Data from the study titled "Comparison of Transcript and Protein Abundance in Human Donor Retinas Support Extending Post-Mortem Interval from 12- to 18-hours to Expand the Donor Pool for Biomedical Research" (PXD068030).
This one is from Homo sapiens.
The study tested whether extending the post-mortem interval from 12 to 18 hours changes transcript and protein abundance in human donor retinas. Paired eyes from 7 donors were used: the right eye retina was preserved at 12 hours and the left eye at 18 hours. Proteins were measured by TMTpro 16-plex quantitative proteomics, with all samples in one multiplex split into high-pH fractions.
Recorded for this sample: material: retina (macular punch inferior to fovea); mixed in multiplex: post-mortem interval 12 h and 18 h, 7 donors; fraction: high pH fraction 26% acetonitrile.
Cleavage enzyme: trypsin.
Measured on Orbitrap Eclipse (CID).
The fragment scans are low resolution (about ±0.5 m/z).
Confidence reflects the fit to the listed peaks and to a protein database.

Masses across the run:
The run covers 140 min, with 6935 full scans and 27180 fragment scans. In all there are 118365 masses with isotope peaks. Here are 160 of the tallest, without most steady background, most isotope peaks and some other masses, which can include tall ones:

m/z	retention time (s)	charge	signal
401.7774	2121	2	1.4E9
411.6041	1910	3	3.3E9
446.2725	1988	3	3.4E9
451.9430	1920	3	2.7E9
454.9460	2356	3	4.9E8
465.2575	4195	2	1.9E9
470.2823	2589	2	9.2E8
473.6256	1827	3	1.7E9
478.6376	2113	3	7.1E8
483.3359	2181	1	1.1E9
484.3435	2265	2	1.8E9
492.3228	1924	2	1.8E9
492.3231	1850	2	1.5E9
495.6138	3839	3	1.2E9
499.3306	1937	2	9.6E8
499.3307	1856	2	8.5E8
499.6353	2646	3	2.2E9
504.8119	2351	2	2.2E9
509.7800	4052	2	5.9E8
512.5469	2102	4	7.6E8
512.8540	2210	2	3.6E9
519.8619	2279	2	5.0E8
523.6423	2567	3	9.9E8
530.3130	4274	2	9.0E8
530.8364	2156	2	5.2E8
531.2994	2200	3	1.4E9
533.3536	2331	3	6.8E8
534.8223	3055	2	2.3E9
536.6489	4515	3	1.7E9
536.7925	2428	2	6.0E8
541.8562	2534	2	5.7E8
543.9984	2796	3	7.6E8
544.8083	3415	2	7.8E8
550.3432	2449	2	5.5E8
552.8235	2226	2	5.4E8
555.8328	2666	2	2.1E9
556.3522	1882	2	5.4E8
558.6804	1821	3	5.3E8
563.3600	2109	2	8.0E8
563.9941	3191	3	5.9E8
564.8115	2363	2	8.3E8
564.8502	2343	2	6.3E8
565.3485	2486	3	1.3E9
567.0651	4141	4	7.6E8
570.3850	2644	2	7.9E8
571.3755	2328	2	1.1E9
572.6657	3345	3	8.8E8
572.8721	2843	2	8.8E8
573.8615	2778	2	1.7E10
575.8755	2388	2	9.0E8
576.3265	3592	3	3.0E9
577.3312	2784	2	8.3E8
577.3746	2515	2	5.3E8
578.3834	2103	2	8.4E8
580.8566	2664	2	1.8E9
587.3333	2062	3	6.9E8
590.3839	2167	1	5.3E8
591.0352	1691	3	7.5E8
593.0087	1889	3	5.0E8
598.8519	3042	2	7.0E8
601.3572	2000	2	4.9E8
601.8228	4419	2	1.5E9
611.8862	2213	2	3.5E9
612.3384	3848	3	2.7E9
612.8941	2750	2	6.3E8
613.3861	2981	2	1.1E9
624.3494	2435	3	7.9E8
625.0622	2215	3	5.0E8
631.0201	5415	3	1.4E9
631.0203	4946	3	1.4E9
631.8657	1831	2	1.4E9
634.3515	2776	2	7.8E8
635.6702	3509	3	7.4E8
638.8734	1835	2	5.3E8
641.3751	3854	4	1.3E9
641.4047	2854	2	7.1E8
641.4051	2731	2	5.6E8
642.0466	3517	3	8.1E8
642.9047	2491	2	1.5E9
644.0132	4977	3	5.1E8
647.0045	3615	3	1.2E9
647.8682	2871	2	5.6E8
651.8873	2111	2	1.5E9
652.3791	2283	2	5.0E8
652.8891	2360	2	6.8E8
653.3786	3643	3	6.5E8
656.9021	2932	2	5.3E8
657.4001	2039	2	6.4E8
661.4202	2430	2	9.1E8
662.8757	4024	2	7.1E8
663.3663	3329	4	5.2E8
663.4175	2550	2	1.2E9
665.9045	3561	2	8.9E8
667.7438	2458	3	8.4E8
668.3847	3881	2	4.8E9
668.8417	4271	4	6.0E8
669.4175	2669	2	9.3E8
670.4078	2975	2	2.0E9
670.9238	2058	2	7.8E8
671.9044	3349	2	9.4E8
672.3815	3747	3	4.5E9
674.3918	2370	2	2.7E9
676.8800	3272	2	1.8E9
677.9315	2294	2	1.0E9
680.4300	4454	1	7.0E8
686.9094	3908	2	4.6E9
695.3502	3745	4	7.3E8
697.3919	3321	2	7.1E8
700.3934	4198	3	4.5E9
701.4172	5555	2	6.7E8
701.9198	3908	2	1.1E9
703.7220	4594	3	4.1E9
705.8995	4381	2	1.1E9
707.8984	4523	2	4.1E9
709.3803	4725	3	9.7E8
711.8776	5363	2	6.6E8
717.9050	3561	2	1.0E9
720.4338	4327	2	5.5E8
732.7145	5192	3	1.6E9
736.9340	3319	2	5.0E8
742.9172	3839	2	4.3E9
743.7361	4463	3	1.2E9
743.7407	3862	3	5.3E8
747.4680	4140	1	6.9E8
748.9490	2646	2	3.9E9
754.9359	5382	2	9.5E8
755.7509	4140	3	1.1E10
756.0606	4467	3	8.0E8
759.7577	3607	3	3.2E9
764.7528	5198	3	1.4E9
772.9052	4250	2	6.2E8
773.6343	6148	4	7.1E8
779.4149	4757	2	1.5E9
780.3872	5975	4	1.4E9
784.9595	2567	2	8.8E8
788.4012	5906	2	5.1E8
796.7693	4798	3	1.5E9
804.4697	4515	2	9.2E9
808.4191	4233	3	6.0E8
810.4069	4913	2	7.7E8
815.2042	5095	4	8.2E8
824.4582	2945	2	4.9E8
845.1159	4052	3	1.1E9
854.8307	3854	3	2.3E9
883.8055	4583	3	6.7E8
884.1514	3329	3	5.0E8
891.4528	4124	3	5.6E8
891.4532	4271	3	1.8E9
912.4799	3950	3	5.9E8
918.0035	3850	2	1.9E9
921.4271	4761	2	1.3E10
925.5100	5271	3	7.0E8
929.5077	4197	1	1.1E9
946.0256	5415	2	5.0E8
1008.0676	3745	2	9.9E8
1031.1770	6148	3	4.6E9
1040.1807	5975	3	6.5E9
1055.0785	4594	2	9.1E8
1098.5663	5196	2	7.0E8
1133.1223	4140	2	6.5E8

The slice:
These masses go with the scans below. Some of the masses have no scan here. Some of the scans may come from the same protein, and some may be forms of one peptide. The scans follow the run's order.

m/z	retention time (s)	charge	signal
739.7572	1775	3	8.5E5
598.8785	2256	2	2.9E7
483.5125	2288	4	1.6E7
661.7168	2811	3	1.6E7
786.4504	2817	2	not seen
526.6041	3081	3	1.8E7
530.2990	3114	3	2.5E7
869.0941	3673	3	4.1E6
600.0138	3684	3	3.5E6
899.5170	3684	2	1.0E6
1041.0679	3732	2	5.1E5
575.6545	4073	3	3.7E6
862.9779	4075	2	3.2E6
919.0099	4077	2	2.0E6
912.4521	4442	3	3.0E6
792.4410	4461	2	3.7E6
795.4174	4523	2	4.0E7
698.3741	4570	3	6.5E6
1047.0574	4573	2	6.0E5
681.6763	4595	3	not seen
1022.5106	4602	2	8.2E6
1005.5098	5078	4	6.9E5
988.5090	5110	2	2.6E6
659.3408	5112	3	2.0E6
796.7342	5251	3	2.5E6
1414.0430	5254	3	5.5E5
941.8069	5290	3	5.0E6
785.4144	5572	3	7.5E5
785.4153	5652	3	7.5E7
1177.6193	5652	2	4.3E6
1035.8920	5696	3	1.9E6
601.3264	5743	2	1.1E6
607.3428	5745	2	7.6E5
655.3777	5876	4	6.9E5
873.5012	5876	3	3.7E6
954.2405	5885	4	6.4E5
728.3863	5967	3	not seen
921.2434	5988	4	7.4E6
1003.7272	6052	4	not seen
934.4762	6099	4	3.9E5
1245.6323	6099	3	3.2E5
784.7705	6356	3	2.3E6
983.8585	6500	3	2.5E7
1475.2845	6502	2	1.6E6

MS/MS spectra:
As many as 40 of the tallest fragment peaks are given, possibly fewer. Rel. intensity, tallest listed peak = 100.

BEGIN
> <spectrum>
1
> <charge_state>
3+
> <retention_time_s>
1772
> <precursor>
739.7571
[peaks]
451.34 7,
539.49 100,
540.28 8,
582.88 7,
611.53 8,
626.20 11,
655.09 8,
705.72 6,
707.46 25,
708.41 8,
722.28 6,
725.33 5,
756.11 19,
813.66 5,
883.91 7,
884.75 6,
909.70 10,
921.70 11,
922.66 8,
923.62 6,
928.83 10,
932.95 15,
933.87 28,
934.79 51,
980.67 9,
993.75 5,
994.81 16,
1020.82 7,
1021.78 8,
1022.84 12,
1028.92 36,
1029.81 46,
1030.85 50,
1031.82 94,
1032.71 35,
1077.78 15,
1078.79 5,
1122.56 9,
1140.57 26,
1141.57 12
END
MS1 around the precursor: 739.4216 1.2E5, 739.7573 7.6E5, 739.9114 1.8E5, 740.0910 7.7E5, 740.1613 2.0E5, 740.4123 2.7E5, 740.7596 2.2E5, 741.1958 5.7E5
Top candidate: (tmtpro)-ASEDTTSGSPPK(tmtpro)K(tmtpro), probability 0.99
Protein: Apoptosis inhibitor 5 (API5, Q9BZZ5)
Peak annotations:
451.34: y1
539.49: y4++
582.88: y5++
611.53: y6++
655.09: y7++
705.72: y8++
707.46: b4
708.41: b4 M+1
756.11: y9++
813.66: y10++
921.70: y12++
980.67: y3
1077.78: y4
1078.79: y4 M+1
1122.56: b9-H2O
1140.57: b9
1141.57: b9 M+1

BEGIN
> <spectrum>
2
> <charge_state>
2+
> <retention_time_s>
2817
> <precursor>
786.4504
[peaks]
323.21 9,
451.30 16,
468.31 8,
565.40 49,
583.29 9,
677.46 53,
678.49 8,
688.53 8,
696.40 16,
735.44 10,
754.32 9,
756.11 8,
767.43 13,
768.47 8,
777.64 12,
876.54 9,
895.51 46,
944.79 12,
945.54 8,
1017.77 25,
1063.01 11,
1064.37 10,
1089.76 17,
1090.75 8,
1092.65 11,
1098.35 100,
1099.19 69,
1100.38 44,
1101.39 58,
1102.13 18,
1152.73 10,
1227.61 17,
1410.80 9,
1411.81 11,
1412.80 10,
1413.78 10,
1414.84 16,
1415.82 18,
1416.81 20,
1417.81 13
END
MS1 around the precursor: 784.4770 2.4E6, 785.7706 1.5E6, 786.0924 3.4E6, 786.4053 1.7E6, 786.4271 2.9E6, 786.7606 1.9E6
Top candidate: (tmtpro)-DYLAQPEK(tmtpro), probability 0.99
Protein: NAD-capped RNA hydrolase NUDT12 (NUDT12, Q9BQG2)
Peak annotations:
451.30: y1
565.40: b2-H2O
583.29: b2
677.46: y3
696.40: b3
767.43: b4
768.47: b4 M+1
777.64: parent-H2O++
876.54: y5
895.51: b5
1152.73: y7

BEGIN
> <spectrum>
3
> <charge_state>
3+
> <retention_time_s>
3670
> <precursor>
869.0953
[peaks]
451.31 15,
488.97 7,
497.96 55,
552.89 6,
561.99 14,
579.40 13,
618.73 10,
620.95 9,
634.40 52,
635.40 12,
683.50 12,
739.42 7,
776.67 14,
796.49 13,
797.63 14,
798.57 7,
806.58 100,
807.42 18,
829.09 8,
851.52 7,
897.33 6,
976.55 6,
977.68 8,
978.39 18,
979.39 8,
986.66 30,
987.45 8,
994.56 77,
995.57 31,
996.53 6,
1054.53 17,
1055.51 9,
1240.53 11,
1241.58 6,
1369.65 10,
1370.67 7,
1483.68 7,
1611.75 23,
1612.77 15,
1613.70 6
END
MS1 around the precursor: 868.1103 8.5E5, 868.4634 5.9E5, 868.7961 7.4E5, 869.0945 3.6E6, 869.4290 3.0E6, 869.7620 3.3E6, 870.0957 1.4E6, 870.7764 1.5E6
Top candidate: (tmtpro)-SEIPC(cam)YWENQPTGC(cam)QK(tmtpro), probability 0.99
Protein: Zinc finger CCCH domain-containing protein 11A (ZC3H11A, O75152) (or a close relative)
Peak annotations:
451.31: y1
497.96: y6++
561.99: y7++
579.40: y2
618.73: y8++
620.95: b7++
634.40: b3
635.40: b3 M+1
683.50: y9++
739.42: y3
776.67: y10++
796.49: y4
797.63: b10-H2O++
806.58: b10++
976.55: y6-H2O
977.68: y13-H2O++
986.66: y13++
994.56: y6
995.57: y6 M+1
1054.53: b6
1055.51: b6 M+1
1240.53: b7
1241.58: b7 M+1
1369.65: b8
1370.67: b8 M+1
1483.68: b9
1611.75: b10
1612.77: b10 M+1

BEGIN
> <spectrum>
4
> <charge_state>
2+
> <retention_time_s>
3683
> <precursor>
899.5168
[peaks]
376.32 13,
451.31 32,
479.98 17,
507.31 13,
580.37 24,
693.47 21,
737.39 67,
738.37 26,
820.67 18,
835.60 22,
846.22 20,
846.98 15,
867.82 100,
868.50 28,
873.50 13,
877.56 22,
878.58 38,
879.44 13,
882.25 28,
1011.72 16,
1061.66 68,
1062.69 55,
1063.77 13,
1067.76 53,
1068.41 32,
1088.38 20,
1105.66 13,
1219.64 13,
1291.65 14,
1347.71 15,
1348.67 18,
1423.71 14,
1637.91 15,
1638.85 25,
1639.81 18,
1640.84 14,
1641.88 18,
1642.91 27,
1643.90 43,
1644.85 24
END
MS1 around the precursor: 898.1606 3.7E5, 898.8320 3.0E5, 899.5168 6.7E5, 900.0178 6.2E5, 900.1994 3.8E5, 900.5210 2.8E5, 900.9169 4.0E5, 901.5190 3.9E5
Top candidate: (tmtpro)-AMTEPSALIEK(tmtpro), probability 0.99
Protein: Microtubule-associated protein 2 (MAP2, P11137)
Peak annotations:
376.32: b1
451.31: y1
507.31: b2
580.37: y2 or a3
693.47: y3
737.39: b4
738.37: b4 M+1
877.56: y5
1061.66: y7
1062.69: y7 M+1
1105.66: b8
1291.65: y9
1347.71: b10

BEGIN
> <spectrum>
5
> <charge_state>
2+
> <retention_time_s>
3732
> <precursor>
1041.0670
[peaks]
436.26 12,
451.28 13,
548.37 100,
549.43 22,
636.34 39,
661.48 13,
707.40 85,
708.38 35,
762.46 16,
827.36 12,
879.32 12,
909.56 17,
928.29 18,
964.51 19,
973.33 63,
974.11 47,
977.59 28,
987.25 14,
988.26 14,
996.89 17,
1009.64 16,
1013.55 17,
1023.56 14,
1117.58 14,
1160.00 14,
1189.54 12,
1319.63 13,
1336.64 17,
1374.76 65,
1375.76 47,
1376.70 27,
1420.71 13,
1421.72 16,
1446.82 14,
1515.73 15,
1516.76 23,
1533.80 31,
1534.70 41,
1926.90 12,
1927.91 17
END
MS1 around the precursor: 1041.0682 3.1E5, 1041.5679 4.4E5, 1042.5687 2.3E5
Top candidate: (tmtpro)-MAEAPPSEAMTLPK(tmtpro), probability 0.99
Protein: Microtubule-associated protein 2 (MAP2, P11137)
Peak annotations:
436.26: b1
451.28: y1
548.37: y2
549.43: y2 M+1
636.34: b3
661.48: y3
707.40: b4
708.38: b4 M+1
762.46: y4
964.51: y6
1117.58: b8
1319.63: b10
1374.76: y10
1375.76: y10 M+1
1420.71: b11
1515.73: b12-H2O
1516.76: b12-NH3
1533.80: b12

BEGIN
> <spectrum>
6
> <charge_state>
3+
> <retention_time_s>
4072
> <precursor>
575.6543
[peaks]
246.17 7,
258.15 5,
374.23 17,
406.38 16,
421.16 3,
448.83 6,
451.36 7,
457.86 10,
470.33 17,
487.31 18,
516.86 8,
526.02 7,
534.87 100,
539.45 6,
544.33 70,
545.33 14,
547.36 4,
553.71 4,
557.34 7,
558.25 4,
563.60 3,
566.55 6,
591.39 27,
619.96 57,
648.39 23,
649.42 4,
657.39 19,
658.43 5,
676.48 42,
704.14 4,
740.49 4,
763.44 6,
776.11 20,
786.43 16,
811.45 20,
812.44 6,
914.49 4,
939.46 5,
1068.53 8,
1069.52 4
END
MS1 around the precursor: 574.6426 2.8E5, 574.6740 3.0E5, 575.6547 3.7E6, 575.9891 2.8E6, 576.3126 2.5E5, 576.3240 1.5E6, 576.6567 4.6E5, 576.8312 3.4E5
Top candidate: (tmtpro)-TELYQELGLQAR, probability 0.99
Protein: Magnesium transporter MRS2 homolog, mitochondrial (MRS2, Q9HD23)
Peak annotations:
246.17: y2
374.23: y3
406.38: b1 or b4++
448.83: y8-H2O++
457.86: y8++
470.33: y4-NH3 or b5++
487.31: y4
534.87: b6++
539.45: y9++
544.33: y5
545.33: y5 M+1
591.39: b7++
619.96: b8++
648.39: b3
649.42: b3 M+1
657.39: y6
658.43: y6 M+1
676.48: b9++
740.49: b10++
776.11: b11++
786.43: y7
811.45: b4
812.44: b4 M+1
914.49: y8
939.46: b5
1068.53: b6
1069.52: b6 M+1

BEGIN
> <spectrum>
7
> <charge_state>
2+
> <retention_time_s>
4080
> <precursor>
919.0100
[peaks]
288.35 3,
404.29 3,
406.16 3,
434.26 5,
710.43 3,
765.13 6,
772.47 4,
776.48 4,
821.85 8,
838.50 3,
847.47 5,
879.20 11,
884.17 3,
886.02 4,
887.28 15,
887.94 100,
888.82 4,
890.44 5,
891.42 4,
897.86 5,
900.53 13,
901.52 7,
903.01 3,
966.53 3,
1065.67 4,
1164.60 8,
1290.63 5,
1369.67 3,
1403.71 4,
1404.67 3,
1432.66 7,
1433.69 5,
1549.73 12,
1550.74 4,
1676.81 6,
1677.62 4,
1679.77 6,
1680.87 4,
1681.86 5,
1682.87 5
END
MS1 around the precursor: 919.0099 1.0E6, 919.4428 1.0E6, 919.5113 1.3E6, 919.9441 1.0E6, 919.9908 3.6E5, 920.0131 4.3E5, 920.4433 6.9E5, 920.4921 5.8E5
Top candidate: (tmtpro)-ELYQQVVAQADLR, probability 0.99
Protein: Spectrin beta chain, erythrocytic (SPTB, P11277)
Peak annotations:
288.35: y2
406.16: a1
434.26: b1
710.43: b3
772.47: y7
838.50: b4
966.53: b5
1065.67: b6
1164.60: b7
1290.63: y11
1403.71: y12
1404.67: y12 M+1
1549.73: b11
1550.74: b11 M+1

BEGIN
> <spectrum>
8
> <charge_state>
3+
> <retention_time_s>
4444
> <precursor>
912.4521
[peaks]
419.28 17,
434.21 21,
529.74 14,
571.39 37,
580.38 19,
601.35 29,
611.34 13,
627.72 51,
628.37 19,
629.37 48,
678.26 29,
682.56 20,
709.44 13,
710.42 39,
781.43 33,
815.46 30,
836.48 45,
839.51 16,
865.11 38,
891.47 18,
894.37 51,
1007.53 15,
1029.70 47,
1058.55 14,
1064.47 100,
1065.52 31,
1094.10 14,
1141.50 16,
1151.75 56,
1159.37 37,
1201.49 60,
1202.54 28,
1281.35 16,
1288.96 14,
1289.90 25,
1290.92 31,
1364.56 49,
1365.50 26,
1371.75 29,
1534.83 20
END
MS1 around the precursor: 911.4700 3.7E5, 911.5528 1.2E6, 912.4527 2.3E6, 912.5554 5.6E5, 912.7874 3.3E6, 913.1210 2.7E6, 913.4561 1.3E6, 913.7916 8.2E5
Top candidate: (tmtpro)-NPIWNETLVYHGITDEDMQR, probability 0.99
Protein: Rabphilin-3A (RPH3A, Q9Y2J0)
Peak annotations:
419.28: b1
434.21: y3
529.74: b6++
580.38: b7++
601.35: a3 or y10++
611.34: b3-H2O
629.37: b3
678.26: y5
682.56: y11++
815.46: b4
836.48: b11++
839.51: y14++
865.11: b12++
894.37: y7
1007.53: y8
1029.70: b15++
1058.55: b6
1064.47: y9
1065.52: y9 M+1
1094.10: b16++
1141.50: b7-H2O
1151.75: b17++
1159.37: y19++
1201.49: y10
1202.54: y10 M+1
1281.35: b19++
1364.56: y11
1365.50: y11 M+1
1371.75: b9
1534.83: b10

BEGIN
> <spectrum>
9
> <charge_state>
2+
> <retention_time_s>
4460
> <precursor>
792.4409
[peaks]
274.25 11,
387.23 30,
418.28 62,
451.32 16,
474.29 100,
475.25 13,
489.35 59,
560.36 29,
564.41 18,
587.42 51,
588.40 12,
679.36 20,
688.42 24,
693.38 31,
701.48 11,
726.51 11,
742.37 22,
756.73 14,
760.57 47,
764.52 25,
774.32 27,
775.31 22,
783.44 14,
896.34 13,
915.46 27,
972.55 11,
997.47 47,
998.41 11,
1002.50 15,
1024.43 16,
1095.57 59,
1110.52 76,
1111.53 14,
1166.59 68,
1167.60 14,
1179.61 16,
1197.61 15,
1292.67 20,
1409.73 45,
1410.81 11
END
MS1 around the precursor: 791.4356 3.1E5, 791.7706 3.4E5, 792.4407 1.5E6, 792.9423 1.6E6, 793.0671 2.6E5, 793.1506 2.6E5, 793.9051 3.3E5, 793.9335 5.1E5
Top candidate: (tmtpro)-LAAQSC(triox)ALSLVR, probability 0.85
Protein: ATP-dependent RNA helicase A (DHX9, Q08211)
Peak annotations:
274.25: y2
387.23: y3
418.28: b1
474.29: y4
475.25: y4 M+1
489.35: b2
560.36: b3
587.42: y5
588.40: y5 M+1
688.42: b4
783.44: parent-H2O++
896.34: y8
997.47: b7
998.41: b7 M+1
1024.43: y9
1095.57: y10
1110.52: b8
1111.53: b8 M+1
1166.59: y11
1167.60: y11 M+1
1179.61: b9-H2O
1197.61: b9
1292.67: b10-H2O
1409.73: b11
1410.81: b11 M+1

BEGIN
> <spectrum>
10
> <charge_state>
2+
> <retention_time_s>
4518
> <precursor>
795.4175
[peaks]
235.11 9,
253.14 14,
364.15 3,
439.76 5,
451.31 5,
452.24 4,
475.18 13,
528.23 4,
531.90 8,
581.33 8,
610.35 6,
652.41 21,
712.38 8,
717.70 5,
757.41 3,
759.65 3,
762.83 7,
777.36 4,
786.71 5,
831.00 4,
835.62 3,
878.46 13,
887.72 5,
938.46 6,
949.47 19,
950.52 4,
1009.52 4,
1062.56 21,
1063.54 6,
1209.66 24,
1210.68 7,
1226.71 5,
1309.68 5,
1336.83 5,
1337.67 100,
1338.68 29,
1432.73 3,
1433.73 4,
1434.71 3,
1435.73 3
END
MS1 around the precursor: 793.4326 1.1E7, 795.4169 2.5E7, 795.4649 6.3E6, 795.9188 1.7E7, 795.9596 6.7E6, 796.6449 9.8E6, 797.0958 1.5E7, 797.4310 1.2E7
Top candidate: no reliable match

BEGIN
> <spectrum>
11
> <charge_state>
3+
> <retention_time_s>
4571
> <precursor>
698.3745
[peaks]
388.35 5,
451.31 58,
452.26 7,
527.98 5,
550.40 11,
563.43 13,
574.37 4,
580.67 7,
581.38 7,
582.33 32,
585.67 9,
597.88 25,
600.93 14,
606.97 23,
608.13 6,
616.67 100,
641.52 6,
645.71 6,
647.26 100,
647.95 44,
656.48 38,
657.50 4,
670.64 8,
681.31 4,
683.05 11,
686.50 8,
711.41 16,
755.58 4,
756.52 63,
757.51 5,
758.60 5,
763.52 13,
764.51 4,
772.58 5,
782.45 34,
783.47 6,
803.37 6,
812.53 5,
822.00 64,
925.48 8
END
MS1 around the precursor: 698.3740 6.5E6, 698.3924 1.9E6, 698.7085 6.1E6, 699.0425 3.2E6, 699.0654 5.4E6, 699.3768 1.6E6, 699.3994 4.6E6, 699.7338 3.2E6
Top candidate: (tmtpro)-ASDFSLEASVAEMK(tmtpro), probability 0.99
Protein: Kinetochore-associated protein DSN1 homolog (DSN1, Q9H410)
Peak annotations:
451.31: y1
452.26: y1 M+1
527.98: b7++
550.40: a3
563.43: b8++
582.33: y2
597.88: b9-H2O++
606.97: b9++
641.52: y9++
647.26: b10-H2O++
656.48: b10++
683.05: b11-H2O++
711.41: y3
756.52: b12++
758.60: y11++
782.45: y4
783.47: y4 M+1
812.53: b5
822.00: b13++
925.48: b6

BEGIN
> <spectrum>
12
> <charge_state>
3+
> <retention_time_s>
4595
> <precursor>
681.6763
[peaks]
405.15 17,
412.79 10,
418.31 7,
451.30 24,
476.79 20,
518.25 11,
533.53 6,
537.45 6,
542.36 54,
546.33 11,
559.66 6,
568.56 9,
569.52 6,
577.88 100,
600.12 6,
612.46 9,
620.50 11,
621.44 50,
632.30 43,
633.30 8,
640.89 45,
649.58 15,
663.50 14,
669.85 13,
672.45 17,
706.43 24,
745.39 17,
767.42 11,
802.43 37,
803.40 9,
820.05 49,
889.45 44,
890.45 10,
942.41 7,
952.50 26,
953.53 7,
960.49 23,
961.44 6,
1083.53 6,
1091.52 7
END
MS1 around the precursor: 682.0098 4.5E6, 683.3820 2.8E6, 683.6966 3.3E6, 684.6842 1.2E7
Top candidate: (tmtpro)-ISDFGQMASGLNIDDR, probability 0.99
Protein: Microtubule-associated protein 2 (MAP2, P11137)
Peak annotations:
405.15: y3
412.79: b5++
418.31: b1
476.79: b6++
518.25: y4
537.45: y10-H2O++
542.36: b7++
546.33: y10++
577.88: b8++
612.46: b9-H2O++
620.50: b3
621.44: b9++
632.30: y5
633.30: y5 M+1
640.89: b10-H2O++
706.43: b11++
745.39: y6
767.42: b4
802.43: y7
803.40: y7 M+1
820.05: b13++
889.45: y8
890.45: y8 M+1
942.41: y9-H2O
952.50: b6
953.53: b6 M+1
960.49: y9
961.44: y9 M+1
1083.53: b7
1091.52: y10

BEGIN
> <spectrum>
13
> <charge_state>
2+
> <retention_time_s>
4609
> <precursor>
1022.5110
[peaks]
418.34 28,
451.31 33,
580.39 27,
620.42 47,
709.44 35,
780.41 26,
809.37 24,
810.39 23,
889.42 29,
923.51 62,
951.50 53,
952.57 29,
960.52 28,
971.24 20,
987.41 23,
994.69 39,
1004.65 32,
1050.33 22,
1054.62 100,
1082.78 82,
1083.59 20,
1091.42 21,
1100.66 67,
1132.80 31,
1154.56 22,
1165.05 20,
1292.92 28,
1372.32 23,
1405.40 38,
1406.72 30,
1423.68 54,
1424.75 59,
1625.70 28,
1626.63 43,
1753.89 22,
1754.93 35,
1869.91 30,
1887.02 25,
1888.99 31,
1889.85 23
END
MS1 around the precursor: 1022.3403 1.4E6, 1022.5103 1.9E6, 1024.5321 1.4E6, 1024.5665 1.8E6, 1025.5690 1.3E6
Top candidate: (tmtpro)-ISDFGQMASGLNIDDR selected as M+1, probability 0.90
Protein: Microtubule-associated protein 2 (MAP2, P11137)
Peak annotations:
418.34: b1
620.42: b3
889.42: y8
952.57: b6
960.52: y9
1083.59: b7
1091.42: y10
1154.56: b8
1406.72: y13-NH3
1423.68: y13
1424.75: y13 M+1
1625.70: y15
1753.89: b14

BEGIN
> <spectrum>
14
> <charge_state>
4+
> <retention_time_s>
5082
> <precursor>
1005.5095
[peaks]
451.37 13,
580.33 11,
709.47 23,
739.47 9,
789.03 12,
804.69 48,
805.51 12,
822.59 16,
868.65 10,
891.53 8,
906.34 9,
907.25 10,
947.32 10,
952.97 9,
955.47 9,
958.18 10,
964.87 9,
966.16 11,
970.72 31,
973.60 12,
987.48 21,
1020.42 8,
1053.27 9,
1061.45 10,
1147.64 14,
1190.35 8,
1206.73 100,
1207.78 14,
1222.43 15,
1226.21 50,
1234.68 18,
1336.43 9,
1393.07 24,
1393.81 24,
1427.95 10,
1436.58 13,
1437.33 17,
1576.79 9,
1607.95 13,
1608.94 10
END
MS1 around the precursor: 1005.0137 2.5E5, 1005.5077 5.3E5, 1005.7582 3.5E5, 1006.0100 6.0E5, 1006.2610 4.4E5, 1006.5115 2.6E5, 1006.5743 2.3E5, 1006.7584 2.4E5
Top candidate: (tmtpro)-DIYYNN(deam)MEEVC(cam)GGEK(tmtpro)PYLSPDILEEK(tmtpro), probability 0.65 or (tmtpro)-DIYYN(deam)NMEEVC(cam)GGEK(tmtpro)PYLSPDILEEK(tmtpro), probability 0.15
Protein: Atlastin-3 (ATL3, Q6DD88)
Peak annotations for the leading candidate:
451.37: y1
580.33: y2
709.47: y3
739.47: b9++
789.03: b10++
804.69: y11++
822.59: y4
891.53: y18+++
955.47: b5-H2O
973.60: b5
1147.64: y7
1206.73: b15++
1222.43: y16++
1234.68: y8
1336.43: y18++
1393.07: b18++
1427.95: b19-H2O++
1436.58: b19++
1576.79: b10
1607.95: y11
1608.94: y11 M+1

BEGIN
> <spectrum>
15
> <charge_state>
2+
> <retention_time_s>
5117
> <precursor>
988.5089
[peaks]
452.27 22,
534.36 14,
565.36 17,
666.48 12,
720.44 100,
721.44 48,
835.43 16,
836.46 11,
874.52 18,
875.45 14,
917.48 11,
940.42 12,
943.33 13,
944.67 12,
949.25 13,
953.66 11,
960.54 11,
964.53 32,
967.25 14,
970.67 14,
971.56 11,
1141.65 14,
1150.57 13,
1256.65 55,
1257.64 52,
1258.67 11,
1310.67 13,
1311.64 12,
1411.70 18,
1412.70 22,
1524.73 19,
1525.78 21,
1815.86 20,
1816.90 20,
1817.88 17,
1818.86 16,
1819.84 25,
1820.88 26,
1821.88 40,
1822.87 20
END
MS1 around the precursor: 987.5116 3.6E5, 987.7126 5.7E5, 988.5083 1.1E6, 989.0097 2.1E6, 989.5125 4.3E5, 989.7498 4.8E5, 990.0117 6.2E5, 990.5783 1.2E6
Top candidate: (tmtpro)-FLTC(cam)SVEDGELVFR, probability 0.99
Protein: Phytanoyl-CoA hydroxylase-interacting protein (PHYHIP, Q92561)
Peak annotations:
452.27: b1
534.36: y4
565.36: b2
666.48: b3
720.44: y6
721.44: y6 M+1
835.43: y7
836.46: y7 M+1
964.53: y8
1141.65: b7
1150.57: y10
1256.65: b8
1257.64: b8 M+1
1310.67: y11
1311.64: y11 M+1
1411.70: y12
1524.73: y13
1525.78: y13 M+1

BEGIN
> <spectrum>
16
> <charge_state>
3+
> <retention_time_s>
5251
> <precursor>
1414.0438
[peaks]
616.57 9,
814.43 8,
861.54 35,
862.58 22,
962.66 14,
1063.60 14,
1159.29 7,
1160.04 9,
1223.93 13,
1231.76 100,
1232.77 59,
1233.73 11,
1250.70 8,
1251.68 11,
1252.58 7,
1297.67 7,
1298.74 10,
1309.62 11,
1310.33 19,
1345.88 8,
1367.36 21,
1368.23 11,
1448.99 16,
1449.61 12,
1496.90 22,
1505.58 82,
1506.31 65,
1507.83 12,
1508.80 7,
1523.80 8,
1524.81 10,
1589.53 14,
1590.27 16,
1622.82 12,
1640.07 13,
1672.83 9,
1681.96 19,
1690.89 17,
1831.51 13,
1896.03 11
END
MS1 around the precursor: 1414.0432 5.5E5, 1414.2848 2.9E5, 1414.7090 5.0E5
Top candidate: (tmtpro)-GHDLSPLASDILTNTSGSMDEGDDYLPATTPALEK(tmtpro), probability 0.90
Protein: Microtubule-associated protein 2 (MAP2, P11137)
Peak annotations:
616.57: y9++
814.43: b5
861.54: y5
862.58: y5 M+1
962.66: y6 or y15++
1063.60: y7
1159.29: b20++
1223.93: b21++
1231.76: y9
1232.77: y9 M+1
1251.68: y21++
1297.67: b10
1309.62: b23++
1367.36: b24++
1448.99: b25++
1505.58: b26++
1507.83: y11
1508.80: y11 M+1
1523.80: b12
1589.53: b28++
1622.82: y12
1640.07: b29++

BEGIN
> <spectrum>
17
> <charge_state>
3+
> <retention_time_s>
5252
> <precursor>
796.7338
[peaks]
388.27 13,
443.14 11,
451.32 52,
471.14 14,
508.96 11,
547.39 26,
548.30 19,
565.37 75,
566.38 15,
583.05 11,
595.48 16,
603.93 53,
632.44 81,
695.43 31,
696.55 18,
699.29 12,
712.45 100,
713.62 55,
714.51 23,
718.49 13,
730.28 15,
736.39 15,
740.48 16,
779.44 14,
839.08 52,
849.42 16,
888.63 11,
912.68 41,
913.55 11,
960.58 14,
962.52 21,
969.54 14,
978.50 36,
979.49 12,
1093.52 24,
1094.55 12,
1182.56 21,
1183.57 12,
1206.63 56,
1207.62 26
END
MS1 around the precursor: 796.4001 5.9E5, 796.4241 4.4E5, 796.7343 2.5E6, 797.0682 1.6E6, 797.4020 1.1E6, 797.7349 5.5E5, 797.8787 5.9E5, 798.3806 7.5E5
Top candidate: (tmtpro)-TDSQLEDLGYC(triox)VFNK(tmtpro), probability 0.90
Protein: Microtubule-associated protein 2 (MAP2, P11137)
Peak annotations:
451.32: y1
547.39: b7++ or y2-H2O
565.37: y2
566.38: y2 M+1
603.93: b8++
632.44: b9++
695.43: y3-NH3
696.55: y3-NH3 M+1
712.45: y3
713.62: y3 M+1
736.39: b4
839.08: b12++
849.42: b5
912.68: b13++
960.58: b14-H2O++ or b6-H2O
962.52: y5
969.54: b14++
978.50: b6
979.49: b6 M+1
1093.52: b7
1094.55: b7 M+1
1182.56: y7
1183.57: y7 M+1
1206.63: b8
1207.62: b8 M+1

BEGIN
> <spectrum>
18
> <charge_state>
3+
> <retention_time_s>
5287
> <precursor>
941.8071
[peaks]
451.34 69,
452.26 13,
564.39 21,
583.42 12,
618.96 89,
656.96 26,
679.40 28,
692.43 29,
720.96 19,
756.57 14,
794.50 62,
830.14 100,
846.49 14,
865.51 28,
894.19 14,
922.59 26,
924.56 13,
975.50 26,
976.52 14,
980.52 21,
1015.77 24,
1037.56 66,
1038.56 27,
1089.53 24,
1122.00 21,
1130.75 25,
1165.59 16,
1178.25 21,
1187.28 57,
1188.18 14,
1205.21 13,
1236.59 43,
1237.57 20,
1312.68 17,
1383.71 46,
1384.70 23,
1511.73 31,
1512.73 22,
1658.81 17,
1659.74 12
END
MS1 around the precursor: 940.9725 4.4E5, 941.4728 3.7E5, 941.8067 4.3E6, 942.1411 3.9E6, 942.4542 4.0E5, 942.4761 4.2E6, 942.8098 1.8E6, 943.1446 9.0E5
Top candidate: (tmtpro)-NLQDAENFFQFQGDADDLK(tmtpro), probability 0.99
Protein: Spectrin beta chain, erythrocytic (SPTB, P11277)
Peak annotations:
451.34: y1
452.26: y1 M+1
564.39: y2
583.42: y8++
618.96: b8++
656.96: y9++
679.40: y3
692.43: b9++
720.96: y10++
756.57: b10++
794.50: y4
830.14: b11++
846.49: b5
865.51: y5
894.19: b12++
922.59: b13++
975.50: b6
976.52: b6 M+1
980.52: y6
1015.77: b15++
1037.56: y7
1038.56: y7 M+1
1089.53: b7
1122.00: b17-H2O++ or b17-NH3++
1130.75: b17++
1165.59: y8
1178.25: b18-H2O++
1187.28: b18++
1236.59: b8
1237.57: b8 M+1
1312.68: y9
1383.71: b9
1384.70: b9 M+1
1511.73: b10
1512.73: b10 M+1
1658.81: b11
1659.74: b11 M+1

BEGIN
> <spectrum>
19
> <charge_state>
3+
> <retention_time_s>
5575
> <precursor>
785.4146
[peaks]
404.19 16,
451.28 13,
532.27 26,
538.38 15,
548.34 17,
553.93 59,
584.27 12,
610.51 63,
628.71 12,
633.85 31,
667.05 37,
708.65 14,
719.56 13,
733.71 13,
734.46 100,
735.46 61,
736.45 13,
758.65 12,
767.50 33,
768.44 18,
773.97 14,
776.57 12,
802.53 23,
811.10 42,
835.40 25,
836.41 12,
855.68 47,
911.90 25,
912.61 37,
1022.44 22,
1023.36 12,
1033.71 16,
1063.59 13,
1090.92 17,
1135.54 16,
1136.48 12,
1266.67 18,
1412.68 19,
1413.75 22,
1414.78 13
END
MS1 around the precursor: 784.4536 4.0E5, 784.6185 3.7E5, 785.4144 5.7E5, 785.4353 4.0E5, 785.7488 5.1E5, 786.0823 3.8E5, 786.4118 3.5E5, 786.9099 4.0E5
Top candidate: (tmtpro)-TTQVPQFILDDFIQNDR, probability 0.90
Protein: ATP-dependent RNA helicase A (DHX9, Q08211)
Peak annotations:
404.19: y3
532.27: y4
553.93: b7++
610.51: b8++
667.05: b9++
734.46: b4
735.46: b4 M+1
811.10: y13++
855.68: b12++
911.90: b13++
1022.44: y8
1023.36: y8 M+1
1090.92: b16++
1135.54: y9
1136.48: y9 M+1

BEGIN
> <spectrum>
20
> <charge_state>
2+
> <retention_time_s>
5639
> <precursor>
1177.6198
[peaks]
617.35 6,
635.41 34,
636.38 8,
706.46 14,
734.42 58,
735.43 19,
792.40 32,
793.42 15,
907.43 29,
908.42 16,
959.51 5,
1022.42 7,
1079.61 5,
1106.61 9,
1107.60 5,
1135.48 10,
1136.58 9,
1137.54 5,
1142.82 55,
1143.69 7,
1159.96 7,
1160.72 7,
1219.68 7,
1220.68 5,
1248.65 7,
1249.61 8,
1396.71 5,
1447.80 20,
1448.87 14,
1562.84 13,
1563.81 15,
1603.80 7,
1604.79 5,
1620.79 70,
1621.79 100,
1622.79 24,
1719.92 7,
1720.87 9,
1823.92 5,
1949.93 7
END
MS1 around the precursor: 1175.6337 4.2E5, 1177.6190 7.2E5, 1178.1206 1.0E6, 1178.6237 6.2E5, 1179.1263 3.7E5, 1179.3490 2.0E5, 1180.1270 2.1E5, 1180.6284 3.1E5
The same neutral mass as scan 19, in a different charge state. Shared peaks include scan 19's b4, y8 and y9.
Top candidate: (tmtpro)-TTQVPQFILDDFIQNDR, probability 0.99
Protein: ATP-dependent RNA helicase A (DHX9, Q08211)
Peak annotations:
617.35: b3-H2O
635.41: b3
636.38: b3 M+1
706.46: a4
734.42: b4
735.43: b4 M+1
792.40: y6
793.42: y6 M+1
907.43: y7
908.42: y7 M+1
959.51: b6
1022.42: y8
1106.61: b7
1107.60: b7 M+1
1135.48: y9
1136.58: y9 M+1
1219.68: b8
1220.68: b8 M+1
1248.65: y10
1447.80: b10
1448.87: b10 M+1
1562.84: b11
1563.81: b11 M+1
1603.80: y13-NH3
1604.79: y13-NH3 M+1
1620.79: y13
1719.92: y14

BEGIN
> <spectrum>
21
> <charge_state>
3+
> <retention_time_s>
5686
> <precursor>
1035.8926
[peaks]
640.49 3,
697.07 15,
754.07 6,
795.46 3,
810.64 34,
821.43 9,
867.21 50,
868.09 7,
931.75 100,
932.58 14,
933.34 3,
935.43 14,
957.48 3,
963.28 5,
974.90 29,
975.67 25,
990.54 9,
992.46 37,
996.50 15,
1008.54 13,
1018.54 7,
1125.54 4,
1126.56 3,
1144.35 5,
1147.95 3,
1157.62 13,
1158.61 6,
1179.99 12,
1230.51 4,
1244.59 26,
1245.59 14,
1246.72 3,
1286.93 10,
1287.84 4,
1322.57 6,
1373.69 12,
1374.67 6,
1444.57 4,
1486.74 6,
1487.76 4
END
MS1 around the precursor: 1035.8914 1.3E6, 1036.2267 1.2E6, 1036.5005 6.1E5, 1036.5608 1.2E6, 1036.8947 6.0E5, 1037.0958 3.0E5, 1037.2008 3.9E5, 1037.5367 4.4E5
Top candidate: (tmtpro)-RLSNVSSSGSINLLESPQLATLAEDVT, probability 0.99
Protein: Microtubule-associated protein 2 (MAP2, P11137)
Peak annotations:
640.49: b10++
697.07: b11++
754.07: b12++
810.64: b13++
867.21: b14++
931.75: b15++
974.90: b16++
1144.35: b19++
1157.62: y11
1158.61: y11 M+1
1179.99: b20++
1244.59: y12
1245.59: y12 M+1
1286.93: b22++
1373.69: y13
1374.67: y13 M+1
1444.57: b25++
1486.74: y14
1487.76: y14 M+1

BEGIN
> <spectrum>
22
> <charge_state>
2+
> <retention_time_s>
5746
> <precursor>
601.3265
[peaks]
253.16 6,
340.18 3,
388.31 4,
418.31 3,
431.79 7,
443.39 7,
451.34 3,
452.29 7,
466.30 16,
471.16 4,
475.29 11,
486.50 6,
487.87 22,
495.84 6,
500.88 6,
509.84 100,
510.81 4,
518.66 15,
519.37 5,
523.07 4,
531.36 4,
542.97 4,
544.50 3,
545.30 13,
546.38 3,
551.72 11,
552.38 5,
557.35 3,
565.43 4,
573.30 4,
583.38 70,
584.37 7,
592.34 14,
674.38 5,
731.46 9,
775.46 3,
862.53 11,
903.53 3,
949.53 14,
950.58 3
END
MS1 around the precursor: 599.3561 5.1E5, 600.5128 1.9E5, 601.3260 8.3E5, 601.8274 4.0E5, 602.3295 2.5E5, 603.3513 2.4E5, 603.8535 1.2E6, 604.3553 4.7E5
Top candidate: (tmtpro)-LLAEMSSF, probability 0.85
Protein: Apoptosis inhibitor 5 (API5, Q9BZZ5)
Peak annotations:
253.16: y2
340.18: y3
418.31: b1
471.16: y4
531.36: b2
592.34: parent-H2O++
731.46: b4
862.53: b5
949.53: b6
950.58: b6 M+1

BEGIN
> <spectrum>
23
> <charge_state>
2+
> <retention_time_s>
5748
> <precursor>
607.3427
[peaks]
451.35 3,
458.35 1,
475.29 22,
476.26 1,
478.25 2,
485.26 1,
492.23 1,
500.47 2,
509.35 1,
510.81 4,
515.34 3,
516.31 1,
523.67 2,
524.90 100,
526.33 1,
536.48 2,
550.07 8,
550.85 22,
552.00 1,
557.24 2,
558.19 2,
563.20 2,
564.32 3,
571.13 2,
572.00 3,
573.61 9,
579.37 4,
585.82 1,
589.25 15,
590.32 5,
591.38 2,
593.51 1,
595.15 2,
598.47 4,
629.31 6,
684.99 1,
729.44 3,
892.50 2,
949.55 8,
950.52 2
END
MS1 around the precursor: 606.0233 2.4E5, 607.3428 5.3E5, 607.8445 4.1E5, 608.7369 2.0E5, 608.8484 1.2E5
Top candidate: (tmtpro)-LPDVYGVF, probability 0.75
Protein: Dolichyl-diphosphooligosaccharide--protein glycosyltransferase 48 kDa subunit (DDOST, P39656), if the peptide is right
Peak annotations:
515.34: b2
516.31: b2 M+1
598.47: parent-H2O++
729.44: b4
892.50: b5
949.55: b6
950.52: b6 M+1

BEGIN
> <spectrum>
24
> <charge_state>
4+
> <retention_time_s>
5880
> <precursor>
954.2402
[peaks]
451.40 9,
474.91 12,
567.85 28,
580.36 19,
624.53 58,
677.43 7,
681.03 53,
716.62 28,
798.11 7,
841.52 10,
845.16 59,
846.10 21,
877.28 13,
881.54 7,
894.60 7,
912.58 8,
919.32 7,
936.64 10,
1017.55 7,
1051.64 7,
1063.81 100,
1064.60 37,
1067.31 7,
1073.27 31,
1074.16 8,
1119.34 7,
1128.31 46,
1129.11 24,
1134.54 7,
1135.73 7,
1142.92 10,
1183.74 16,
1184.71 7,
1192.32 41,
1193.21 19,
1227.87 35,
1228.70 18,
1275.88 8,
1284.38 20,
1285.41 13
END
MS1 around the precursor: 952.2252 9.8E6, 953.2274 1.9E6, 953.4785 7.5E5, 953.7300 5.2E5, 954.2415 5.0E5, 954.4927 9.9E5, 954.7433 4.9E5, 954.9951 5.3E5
Top candidate: (tmtpro)-DASVAEAWLIAQEPYLASGDFGHTVDSVEK(tmtpro), probability 0.99
Protein: Spectrin beta chain, erythrocytic (SPTB, P11277)
Peak annotations:
451.40: y1
474.91: b7++
567.85: b8++
580.36: y2
624.53: b9++
677.43: b4
681.03: b10++
716.62: b11++
798.11: y12++
841.52: y13++
845.16: b13++
877.28: b6 or y14++
881.54: y5
1063.81: y17++
1067.31: b17++
1128.31: y18++
1134.54: b8
1192.32: y19++
1227.87: y20++
1284.38: y21++

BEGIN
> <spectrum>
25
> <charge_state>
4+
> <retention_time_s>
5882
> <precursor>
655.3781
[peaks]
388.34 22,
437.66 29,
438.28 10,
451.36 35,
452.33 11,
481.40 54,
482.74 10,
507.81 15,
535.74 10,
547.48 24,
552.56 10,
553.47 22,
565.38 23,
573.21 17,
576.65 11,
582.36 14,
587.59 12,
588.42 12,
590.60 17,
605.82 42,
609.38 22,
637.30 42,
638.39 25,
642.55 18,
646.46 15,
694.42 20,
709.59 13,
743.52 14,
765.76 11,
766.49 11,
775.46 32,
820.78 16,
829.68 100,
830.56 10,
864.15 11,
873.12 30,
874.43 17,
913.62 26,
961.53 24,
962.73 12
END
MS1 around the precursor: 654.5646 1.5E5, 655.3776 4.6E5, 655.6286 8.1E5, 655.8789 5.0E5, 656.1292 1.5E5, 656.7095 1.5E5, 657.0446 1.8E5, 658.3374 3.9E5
Top candidate: (tmtpro)-ELVEVSPLENAIQVVENK(tmtpro), probability 0.90
Protein: Dedicator of cytokinesis protein 3 (DOCK3, Q8IZD9)
Peak annotations:
451.36: y1
452.33: y1 M+1
481.40: b6++
565.38: y2
646.46: b3
694.42: y3
743.52: b11++
775.46: b4
829.68: y12++
864.15: b13++ or y13-H2O++
873.12: y13++
913.62: b14++ or y14-H2O++
961.53: b6

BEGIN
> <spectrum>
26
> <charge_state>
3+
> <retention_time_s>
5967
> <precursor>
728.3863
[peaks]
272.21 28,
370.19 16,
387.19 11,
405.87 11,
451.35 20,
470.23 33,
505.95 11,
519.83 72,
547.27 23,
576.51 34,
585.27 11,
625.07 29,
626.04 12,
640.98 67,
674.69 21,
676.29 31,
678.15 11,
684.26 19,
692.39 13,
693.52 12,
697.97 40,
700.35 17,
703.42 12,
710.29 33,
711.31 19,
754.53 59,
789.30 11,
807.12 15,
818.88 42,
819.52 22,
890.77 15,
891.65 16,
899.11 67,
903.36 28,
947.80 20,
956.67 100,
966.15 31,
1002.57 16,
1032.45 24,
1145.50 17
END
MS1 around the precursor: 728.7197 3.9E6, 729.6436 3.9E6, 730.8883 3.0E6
Top candidate: (tmtpro)-AHLLAEVIENLEC(cam)DPR, probability 0.99
Protein: m7GpppX diphosphatase (DCPS, Q96C86)
Peak annotations:
272.21: y2
370.19: y3-NH3 or b4++
387.19: y3
405.87: b5++
470.23: b6++
519.83: b7++
547.27: y4
576.51: b8++
640.98: b9++
676.29: y5
697.97: b10++
754.53: b11++
789.30: y6
818.88: b12++
899.11: b13++
903.36: y7
956.67: b14++
1032.45: y8
1145.50: y9

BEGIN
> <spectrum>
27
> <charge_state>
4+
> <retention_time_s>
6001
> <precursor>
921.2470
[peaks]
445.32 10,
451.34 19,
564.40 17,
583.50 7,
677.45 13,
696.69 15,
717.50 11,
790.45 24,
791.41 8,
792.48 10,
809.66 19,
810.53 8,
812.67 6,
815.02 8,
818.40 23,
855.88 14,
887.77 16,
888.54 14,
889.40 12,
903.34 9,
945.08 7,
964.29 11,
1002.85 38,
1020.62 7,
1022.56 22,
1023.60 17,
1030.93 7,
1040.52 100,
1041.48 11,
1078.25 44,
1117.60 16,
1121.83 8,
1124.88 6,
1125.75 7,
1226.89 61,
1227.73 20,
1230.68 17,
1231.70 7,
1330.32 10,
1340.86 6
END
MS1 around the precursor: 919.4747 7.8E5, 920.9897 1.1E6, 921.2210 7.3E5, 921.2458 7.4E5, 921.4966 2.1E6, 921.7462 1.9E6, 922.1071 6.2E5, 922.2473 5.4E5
Top candidate: (tmtpro)-AEDGIVLDLPLYPAHPQDFHEVEDLIK(tmtpro), probability 0.99
Protein: Phenazine biosynthesis-like domain-containing protein (PBLD, P30039)
Peak annotations:
445.32: b6++
451.34: y1
564.40: y2
677.45: y3
717.50: y9++
790.45: b5
791.41: b5 M+1
792.48: y4
818.40: y18+++
855.88: y19+++
964.29: b23+++
1002.85: y23+++ or b24+++
1020.62: y6
1030.93: y15-H2O++
1040.52: y15++ or b25+++
1078.25: b26+++
1117.60: b8
1121.83: y16++
1226.89: y18++
1230.68: b9
1231.70: b9 M+1
1340.86: y20++

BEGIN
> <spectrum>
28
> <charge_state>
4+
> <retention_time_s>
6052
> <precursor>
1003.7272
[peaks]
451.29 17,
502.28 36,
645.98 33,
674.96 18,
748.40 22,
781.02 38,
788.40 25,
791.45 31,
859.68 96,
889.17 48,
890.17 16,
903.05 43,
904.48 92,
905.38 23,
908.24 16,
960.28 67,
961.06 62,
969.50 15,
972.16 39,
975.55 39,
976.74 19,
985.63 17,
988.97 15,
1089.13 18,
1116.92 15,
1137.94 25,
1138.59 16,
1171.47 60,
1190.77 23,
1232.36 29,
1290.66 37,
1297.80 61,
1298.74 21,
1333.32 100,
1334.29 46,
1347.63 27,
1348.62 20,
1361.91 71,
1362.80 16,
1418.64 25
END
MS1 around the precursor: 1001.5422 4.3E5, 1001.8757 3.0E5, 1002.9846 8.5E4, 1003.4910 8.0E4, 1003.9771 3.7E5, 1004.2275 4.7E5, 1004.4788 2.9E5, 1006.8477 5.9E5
Top candidate: (tmtpro)-VGDEFHWVNGDPFDPDTFTIAGPGEC(cam)VFVEPTR, probability 0.90
Protein: C-type lectin domain family 2 member L (CLEC2L, P0C7M8)
Peak annotations:
502.28: y4
645.98: y11++
748.40: y6
781.02: b11++
903.05: b13++
1116.92: b17++
1190.77: b18++
1232.36: b19-H2O++
1290.66: y11
1297.80: b20++
1333.32: b21++
1347.63: y12
1348.62: y12 M+1
1361.91: b22++
1418.64: y13

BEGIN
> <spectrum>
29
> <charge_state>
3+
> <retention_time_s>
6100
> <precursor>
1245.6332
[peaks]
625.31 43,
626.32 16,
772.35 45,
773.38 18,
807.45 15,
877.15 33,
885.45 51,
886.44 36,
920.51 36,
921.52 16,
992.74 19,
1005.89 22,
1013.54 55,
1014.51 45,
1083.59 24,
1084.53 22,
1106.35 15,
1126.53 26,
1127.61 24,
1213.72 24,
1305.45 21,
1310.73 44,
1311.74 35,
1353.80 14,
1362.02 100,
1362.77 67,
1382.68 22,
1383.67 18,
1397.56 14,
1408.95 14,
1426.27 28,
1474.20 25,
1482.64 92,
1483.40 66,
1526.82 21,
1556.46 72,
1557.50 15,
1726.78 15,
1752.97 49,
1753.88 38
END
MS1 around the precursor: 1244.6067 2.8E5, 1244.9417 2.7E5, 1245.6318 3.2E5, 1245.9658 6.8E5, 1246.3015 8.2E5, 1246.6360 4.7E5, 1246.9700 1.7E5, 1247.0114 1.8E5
Top candidate: (tmtpro)-TSSVQIYNLSQNIQEDDLQQLQLFTEYGR, probability 0.90
Protein: Atlastin-3 (ATL3, Q6DD88)
Peak annotations:
625.31: y5
626.32: y5 M+1
772.35: y6
773.38: y6 M+1
807.45: b5
877.15: b13++
885.45: y7
886.44: y7 M+1
920.51: b6
921.52: b6 M+1
1005.89: b15++
1013.54: y8
1014.51: y8 M+1
1083.59: b7
1126.53: y9
1127.61: y9 M+1
1305.45: b20++
1310.73: b9
1311.74: b9 M+1
1362.02: b21++
1382.68: y11
1383.67: y11 M+1
1482.64: b23++
1752.97: b13
1753.88: b13 M+1

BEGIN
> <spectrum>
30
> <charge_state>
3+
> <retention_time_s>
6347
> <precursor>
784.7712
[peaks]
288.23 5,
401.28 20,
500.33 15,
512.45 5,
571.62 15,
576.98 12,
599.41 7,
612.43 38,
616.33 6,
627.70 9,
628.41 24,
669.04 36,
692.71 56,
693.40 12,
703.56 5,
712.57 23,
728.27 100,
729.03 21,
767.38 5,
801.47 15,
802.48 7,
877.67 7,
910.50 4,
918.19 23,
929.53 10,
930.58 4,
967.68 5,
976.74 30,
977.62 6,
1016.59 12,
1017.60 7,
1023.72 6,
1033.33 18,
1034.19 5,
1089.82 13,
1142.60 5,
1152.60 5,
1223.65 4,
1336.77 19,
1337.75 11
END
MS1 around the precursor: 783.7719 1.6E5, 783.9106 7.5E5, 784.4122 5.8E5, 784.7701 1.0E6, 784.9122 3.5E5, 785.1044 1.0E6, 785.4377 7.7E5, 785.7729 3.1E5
Top candidate: (tmtpro)-FESEILEAISQN(deam)SVVIIR, probability 0.90
Protein: ATP-dependent RNA helicase A (DHX9, Q08211)
Peak annotations:
288.23: y2
401.28: y3
500.33: y4
576.98: b7++
599.41: y5
612.43: b8++
669.04: b9++
703.56: b10-H2O++
712.57: b10++
767.38: b11-H2O++
801.47: y7
802.48: y7 M+1
910.50: b5
918.19: b14-H2O++
929.53: y8
930.58: y8 M+1
967.68: b15-H2O++
976.74: b15++
1016.59: y9
1017.60: y9 M+1
1023.72: b6
1033.33: b16++
1089.82: b17++
1152.60: b7
1223.65: b8
1336.77: b9
1337.75: b9 M+1

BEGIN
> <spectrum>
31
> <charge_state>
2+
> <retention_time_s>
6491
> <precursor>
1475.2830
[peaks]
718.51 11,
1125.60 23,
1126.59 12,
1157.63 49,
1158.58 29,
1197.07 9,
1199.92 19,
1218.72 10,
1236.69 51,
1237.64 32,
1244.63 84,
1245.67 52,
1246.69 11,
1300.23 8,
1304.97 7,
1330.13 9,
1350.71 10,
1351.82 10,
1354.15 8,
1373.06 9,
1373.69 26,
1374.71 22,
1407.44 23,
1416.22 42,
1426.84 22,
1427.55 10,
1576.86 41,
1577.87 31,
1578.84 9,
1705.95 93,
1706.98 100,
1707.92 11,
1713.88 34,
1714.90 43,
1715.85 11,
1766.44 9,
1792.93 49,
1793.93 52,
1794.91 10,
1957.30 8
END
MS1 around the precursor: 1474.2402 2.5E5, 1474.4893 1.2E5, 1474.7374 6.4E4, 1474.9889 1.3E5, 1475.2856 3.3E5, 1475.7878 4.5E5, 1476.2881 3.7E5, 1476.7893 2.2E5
Relative to scan 21, this peptide measures about 156.10 Da lighter. The peaks in common include scan 21's y11, y12 and y13.
Top candidate: (tmtpro)-LSNVSSSGSINLLESPQLATLAEDVT, probability 0.60
Protein: Microtubule-associated protein 2 (MAP2, P11137), if the peptide is right
Peak annotations:
718.51: b4
1157.63: y11
1158.58: y11 M+1
1218.72: b10-H2O
1236.69: b10
1237.64: b10 M+1
1244.63: y12
1245.67: y12 M+1
1350.71: b11
1351.82: b11 M+1
1373.69: y13
1374.71: y13 M+1
1576.86: b13
1577.87: b13 M+1
1705.95: b14
1706.98: b14 M+1
1713.88: y16
1714.90: y16 M+1
1792.93: b15
1793.93: b15 M+1

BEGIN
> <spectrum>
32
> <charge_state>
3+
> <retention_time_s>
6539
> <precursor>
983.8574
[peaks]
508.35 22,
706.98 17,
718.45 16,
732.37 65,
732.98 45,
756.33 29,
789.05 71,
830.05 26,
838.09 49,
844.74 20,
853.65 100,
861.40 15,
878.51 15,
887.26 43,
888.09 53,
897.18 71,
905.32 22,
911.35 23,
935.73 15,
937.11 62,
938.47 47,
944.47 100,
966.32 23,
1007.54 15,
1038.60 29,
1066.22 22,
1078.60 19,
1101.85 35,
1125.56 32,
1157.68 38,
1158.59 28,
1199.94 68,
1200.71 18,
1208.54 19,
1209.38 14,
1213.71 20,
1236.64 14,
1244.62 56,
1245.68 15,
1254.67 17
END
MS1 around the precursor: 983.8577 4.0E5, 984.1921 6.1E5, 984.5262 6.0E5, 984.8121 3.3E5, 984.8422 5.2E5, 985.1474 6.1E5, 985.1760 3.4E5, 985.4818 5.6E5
Compared with scan 21, the neutral mass is about 156.11 Da lighter. Recurring here: scan 21's y11 and y12. Moved by the same mass, divided by the ion's charge: that scan's b14++ to 789.05 (b13++ here), b15++ to 853.65 (b14++ here), b16++ to 897.18 (b15++ here), b19++ to 1066.22 (b18++ here), b20++ to 1101.85 (b19++ here).
Top candidate: (tmtpro)-LSNVSSSGSINLLESPQLATLAEDVT, probability 0.60
Protein: Microtubule-associated protein 2 (MAP2, P11137), if the peptide is right
Peak annotations:
718.45: b4
789.05: b13++
844.74: b14-H2O++
853.65: b14++
888.09: b15-H2O++
897.18: b15++
1066.22: b18++
1101.85: b19++
1157.68: y11
1158.59: y11 M+1
1199.94: b21-H2O++
1208.54: b21++ or a10
1236.64: b10
1244.62: y12
1245.68: y12 M+1

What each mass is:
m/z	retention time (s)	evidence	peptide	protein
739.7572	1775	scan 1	(tmtpro)-ASEDTTSGSPPK(tmtpro)K(tmtpro)	API5
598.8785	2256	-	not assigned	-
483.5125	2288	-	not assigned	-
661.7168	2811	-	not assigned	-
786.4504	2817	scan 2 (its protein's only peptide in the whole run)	(tmtpro)-DYLAQPEK(tmtpro)	NUDT12 (rests on one peptide)
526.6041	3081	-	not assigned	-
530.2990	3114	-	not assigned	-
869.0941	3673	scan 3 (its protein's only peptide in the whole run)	(tmtpro)-SEIPC(cam)YWENQPTGC(cam)QK(tmtpro)	ZC3H11A (or a close relative) (rests on one peptide)
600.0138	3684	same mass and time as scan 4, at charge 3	(tmtpro)-AMTEPSALIEK(tmtpro)	MAP2
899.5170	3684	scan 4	(tmtpro)-AMTEPSALIEK(tmtpro)	MAP2
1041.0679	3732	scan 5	(tmtpro)-MAEAPPSEAMTLPK(tmtpro)	MAP2
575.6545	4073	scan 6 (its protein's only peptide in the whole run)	(tmtpro)-TELYQELGLQAR	MRS2 (rests on one peptide)
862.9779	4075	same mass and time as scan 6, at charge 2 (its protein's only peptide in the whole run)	(tmtpro)-TELYQELGLQAR	MRS2 (rests on one peptide)
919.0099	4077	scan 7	(tmtpro)-ELYQQVVAQADLR	SPTB
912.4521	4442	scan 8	(tmtpro)-NPIWNETLVYHGITDEDMQR	RPH3A
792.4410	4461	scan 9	(tmtpro)-LAAQSC(triox)ALSLVR	DHX9
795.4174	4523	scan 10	not assigned	-
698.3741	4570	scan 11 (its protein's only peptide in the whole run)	(tmtpro)-ASDFSLEASVAEMK(tmtpro)	DSN1 (rests on one peptide)
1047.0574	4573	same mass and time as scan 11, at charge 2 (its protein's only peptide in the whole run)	(tmtpro)-ASDFSLEASVAEMK(tmtpro)	DSN1 (rests on one peptide)
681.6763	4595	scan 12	(tmtpro)-ISDFGQMASGLNIDDR	MAP2
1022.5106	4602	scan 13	(tmtpro)-ISDFGQMASGLNIDDR selected as M+1	MAP2
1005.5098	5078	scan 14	(tmtpro)-DIYYNN(deam)MEEVC(cam)GGEK(tmtpro)PYLSPDILEEK(tmtpro) (site uncertain)	ATL3
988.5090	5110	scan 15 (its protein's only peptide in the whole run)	(tmtpro)-FLTC(cam)SVEDGELVFR	PHYHIP (rests on one peptide)
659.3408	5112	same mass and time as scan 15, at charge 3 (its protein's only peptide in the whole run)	(tmtpro)-FLTC(cam)SVEDGELVFR	PHYHIP (rests on one peptide)
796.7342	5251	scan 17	(tmtpro)-TDSQLEDLGYC(triox)VFNK(tmtpro)	MAP2
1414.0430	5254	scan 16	(tmtpro)-GHDLSPLASDILTNTSGSMDEGDDYLPATTPALEK(tmtpro)	MAP2
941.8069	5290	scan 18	(tmtpro)-NLQDAENFFQFQGDADDLK(tmtpro)	SPTB
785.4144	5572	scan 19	(tmtpro)-TTQVPQFILDDFIQNDR	DHX9
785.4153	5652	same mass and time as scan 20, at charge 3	(tmtpro)-TTQVPQFILDDFIQNDR	DHX9
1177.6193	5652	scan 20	(tmtpro)-TTQVPQFILDDFIQNDR	DHX9
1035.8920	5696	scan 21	(tmtpro)-RLSNVSSSGSINLLESPQLATLAEDVT	MAP2
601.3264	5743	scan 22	(tmtpro)-LLAEMSSF	API5
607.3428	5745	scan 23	(tmtpro)-LPDVYGVF (uncertain)	DDOST, if the peptide is right
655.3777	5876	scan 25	(tmtpro)-ELVEVSPLENAIQVVENK(tmtpro)	DOCK3
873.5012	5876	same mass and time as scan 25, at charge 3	(tmtpro)-ELVEVSPLENAIQVVENK(tmtpro)	DOCK3
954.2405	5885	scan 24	(tmtpro)-DASVAEAWLIAQEPYLASGDFGHTVDSVEK(tmtpro)	SPTB
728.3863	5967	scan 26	(tmtpro)-AHLLAEVIENLEC(cam)DPR	DCPS
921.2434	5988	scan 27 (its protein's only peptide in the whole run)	(tmtpro)-AEDGIVLDLPLYPAHPQDFHEVEDLIK(tmtpro)	PBLD (rests on one peptide)
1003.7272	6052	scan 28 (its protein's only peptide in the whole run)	(tmtpro)-VGDEFHWVNGDPFDPDTFTIAGPGEC(cam)VFVEPTR	CLEC2L (rests on one peptide)
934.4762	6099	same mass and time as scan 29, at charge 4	(tmtpro)-TSSVQIYNLSQNIQEDDLQQLQLFTEYGR	ATL3
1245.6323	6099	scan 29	(tmtpro)-TSSVQIYNLSQNIQEDDLQQLQLFTEYGR	ATL3
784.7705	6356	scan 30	(tmtpro)-FESEILEAISQN(deam)SVVIIR	DHX9
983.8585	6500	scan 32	(tmtpro)-LSNVSSSGSINLLESPQLATLAEDVT (uncertain)	MAP2, if the peptide is right
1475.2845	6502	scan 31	(tmtpro)-LSNVSSSGSINLLESPQLATLAEDVT (uncertain)	MAP2, if the peptide is right

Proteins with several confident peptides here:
- Scans 1 and 22: 2 peptides of Apoptosis inhibitor 5 (API5, Q9BZZ5). These scans cover residues 289-296 and 456-468 of its 524 residues.
- Scans 4, 5, 12, 13, 16, 17 and 21: 6 peptides of Microtubule-associated protein 2 (MAP2, P11137). These scans cover residues 379-392, 520-530, 721-755, 860-874, 1050-1065 and 1793-1819 of its 1827 residues. Scans 31 and 32 may belong here too.
- Scans 7, 18 and 24: 3 peptides of Spectrin beta chain, erythrocytic (SPTB, P11277). These scans cover residues 738-756, 828-840 and 2017-2046 of its 2137 residues.
- Scans 9, 19, 20 and 30: 3 peptides of ATP-dependent RNA helicase A (DHX9, Q08211). These scans cover residues 237-248, 393-410 and 418-434 of its 1270 residues.
- Scans 14 and 29: 2 peptides of Atlastin-3 (ATL3, Q6DD88). These scans cover residues 166-194 and 361-386 of its 541 residues.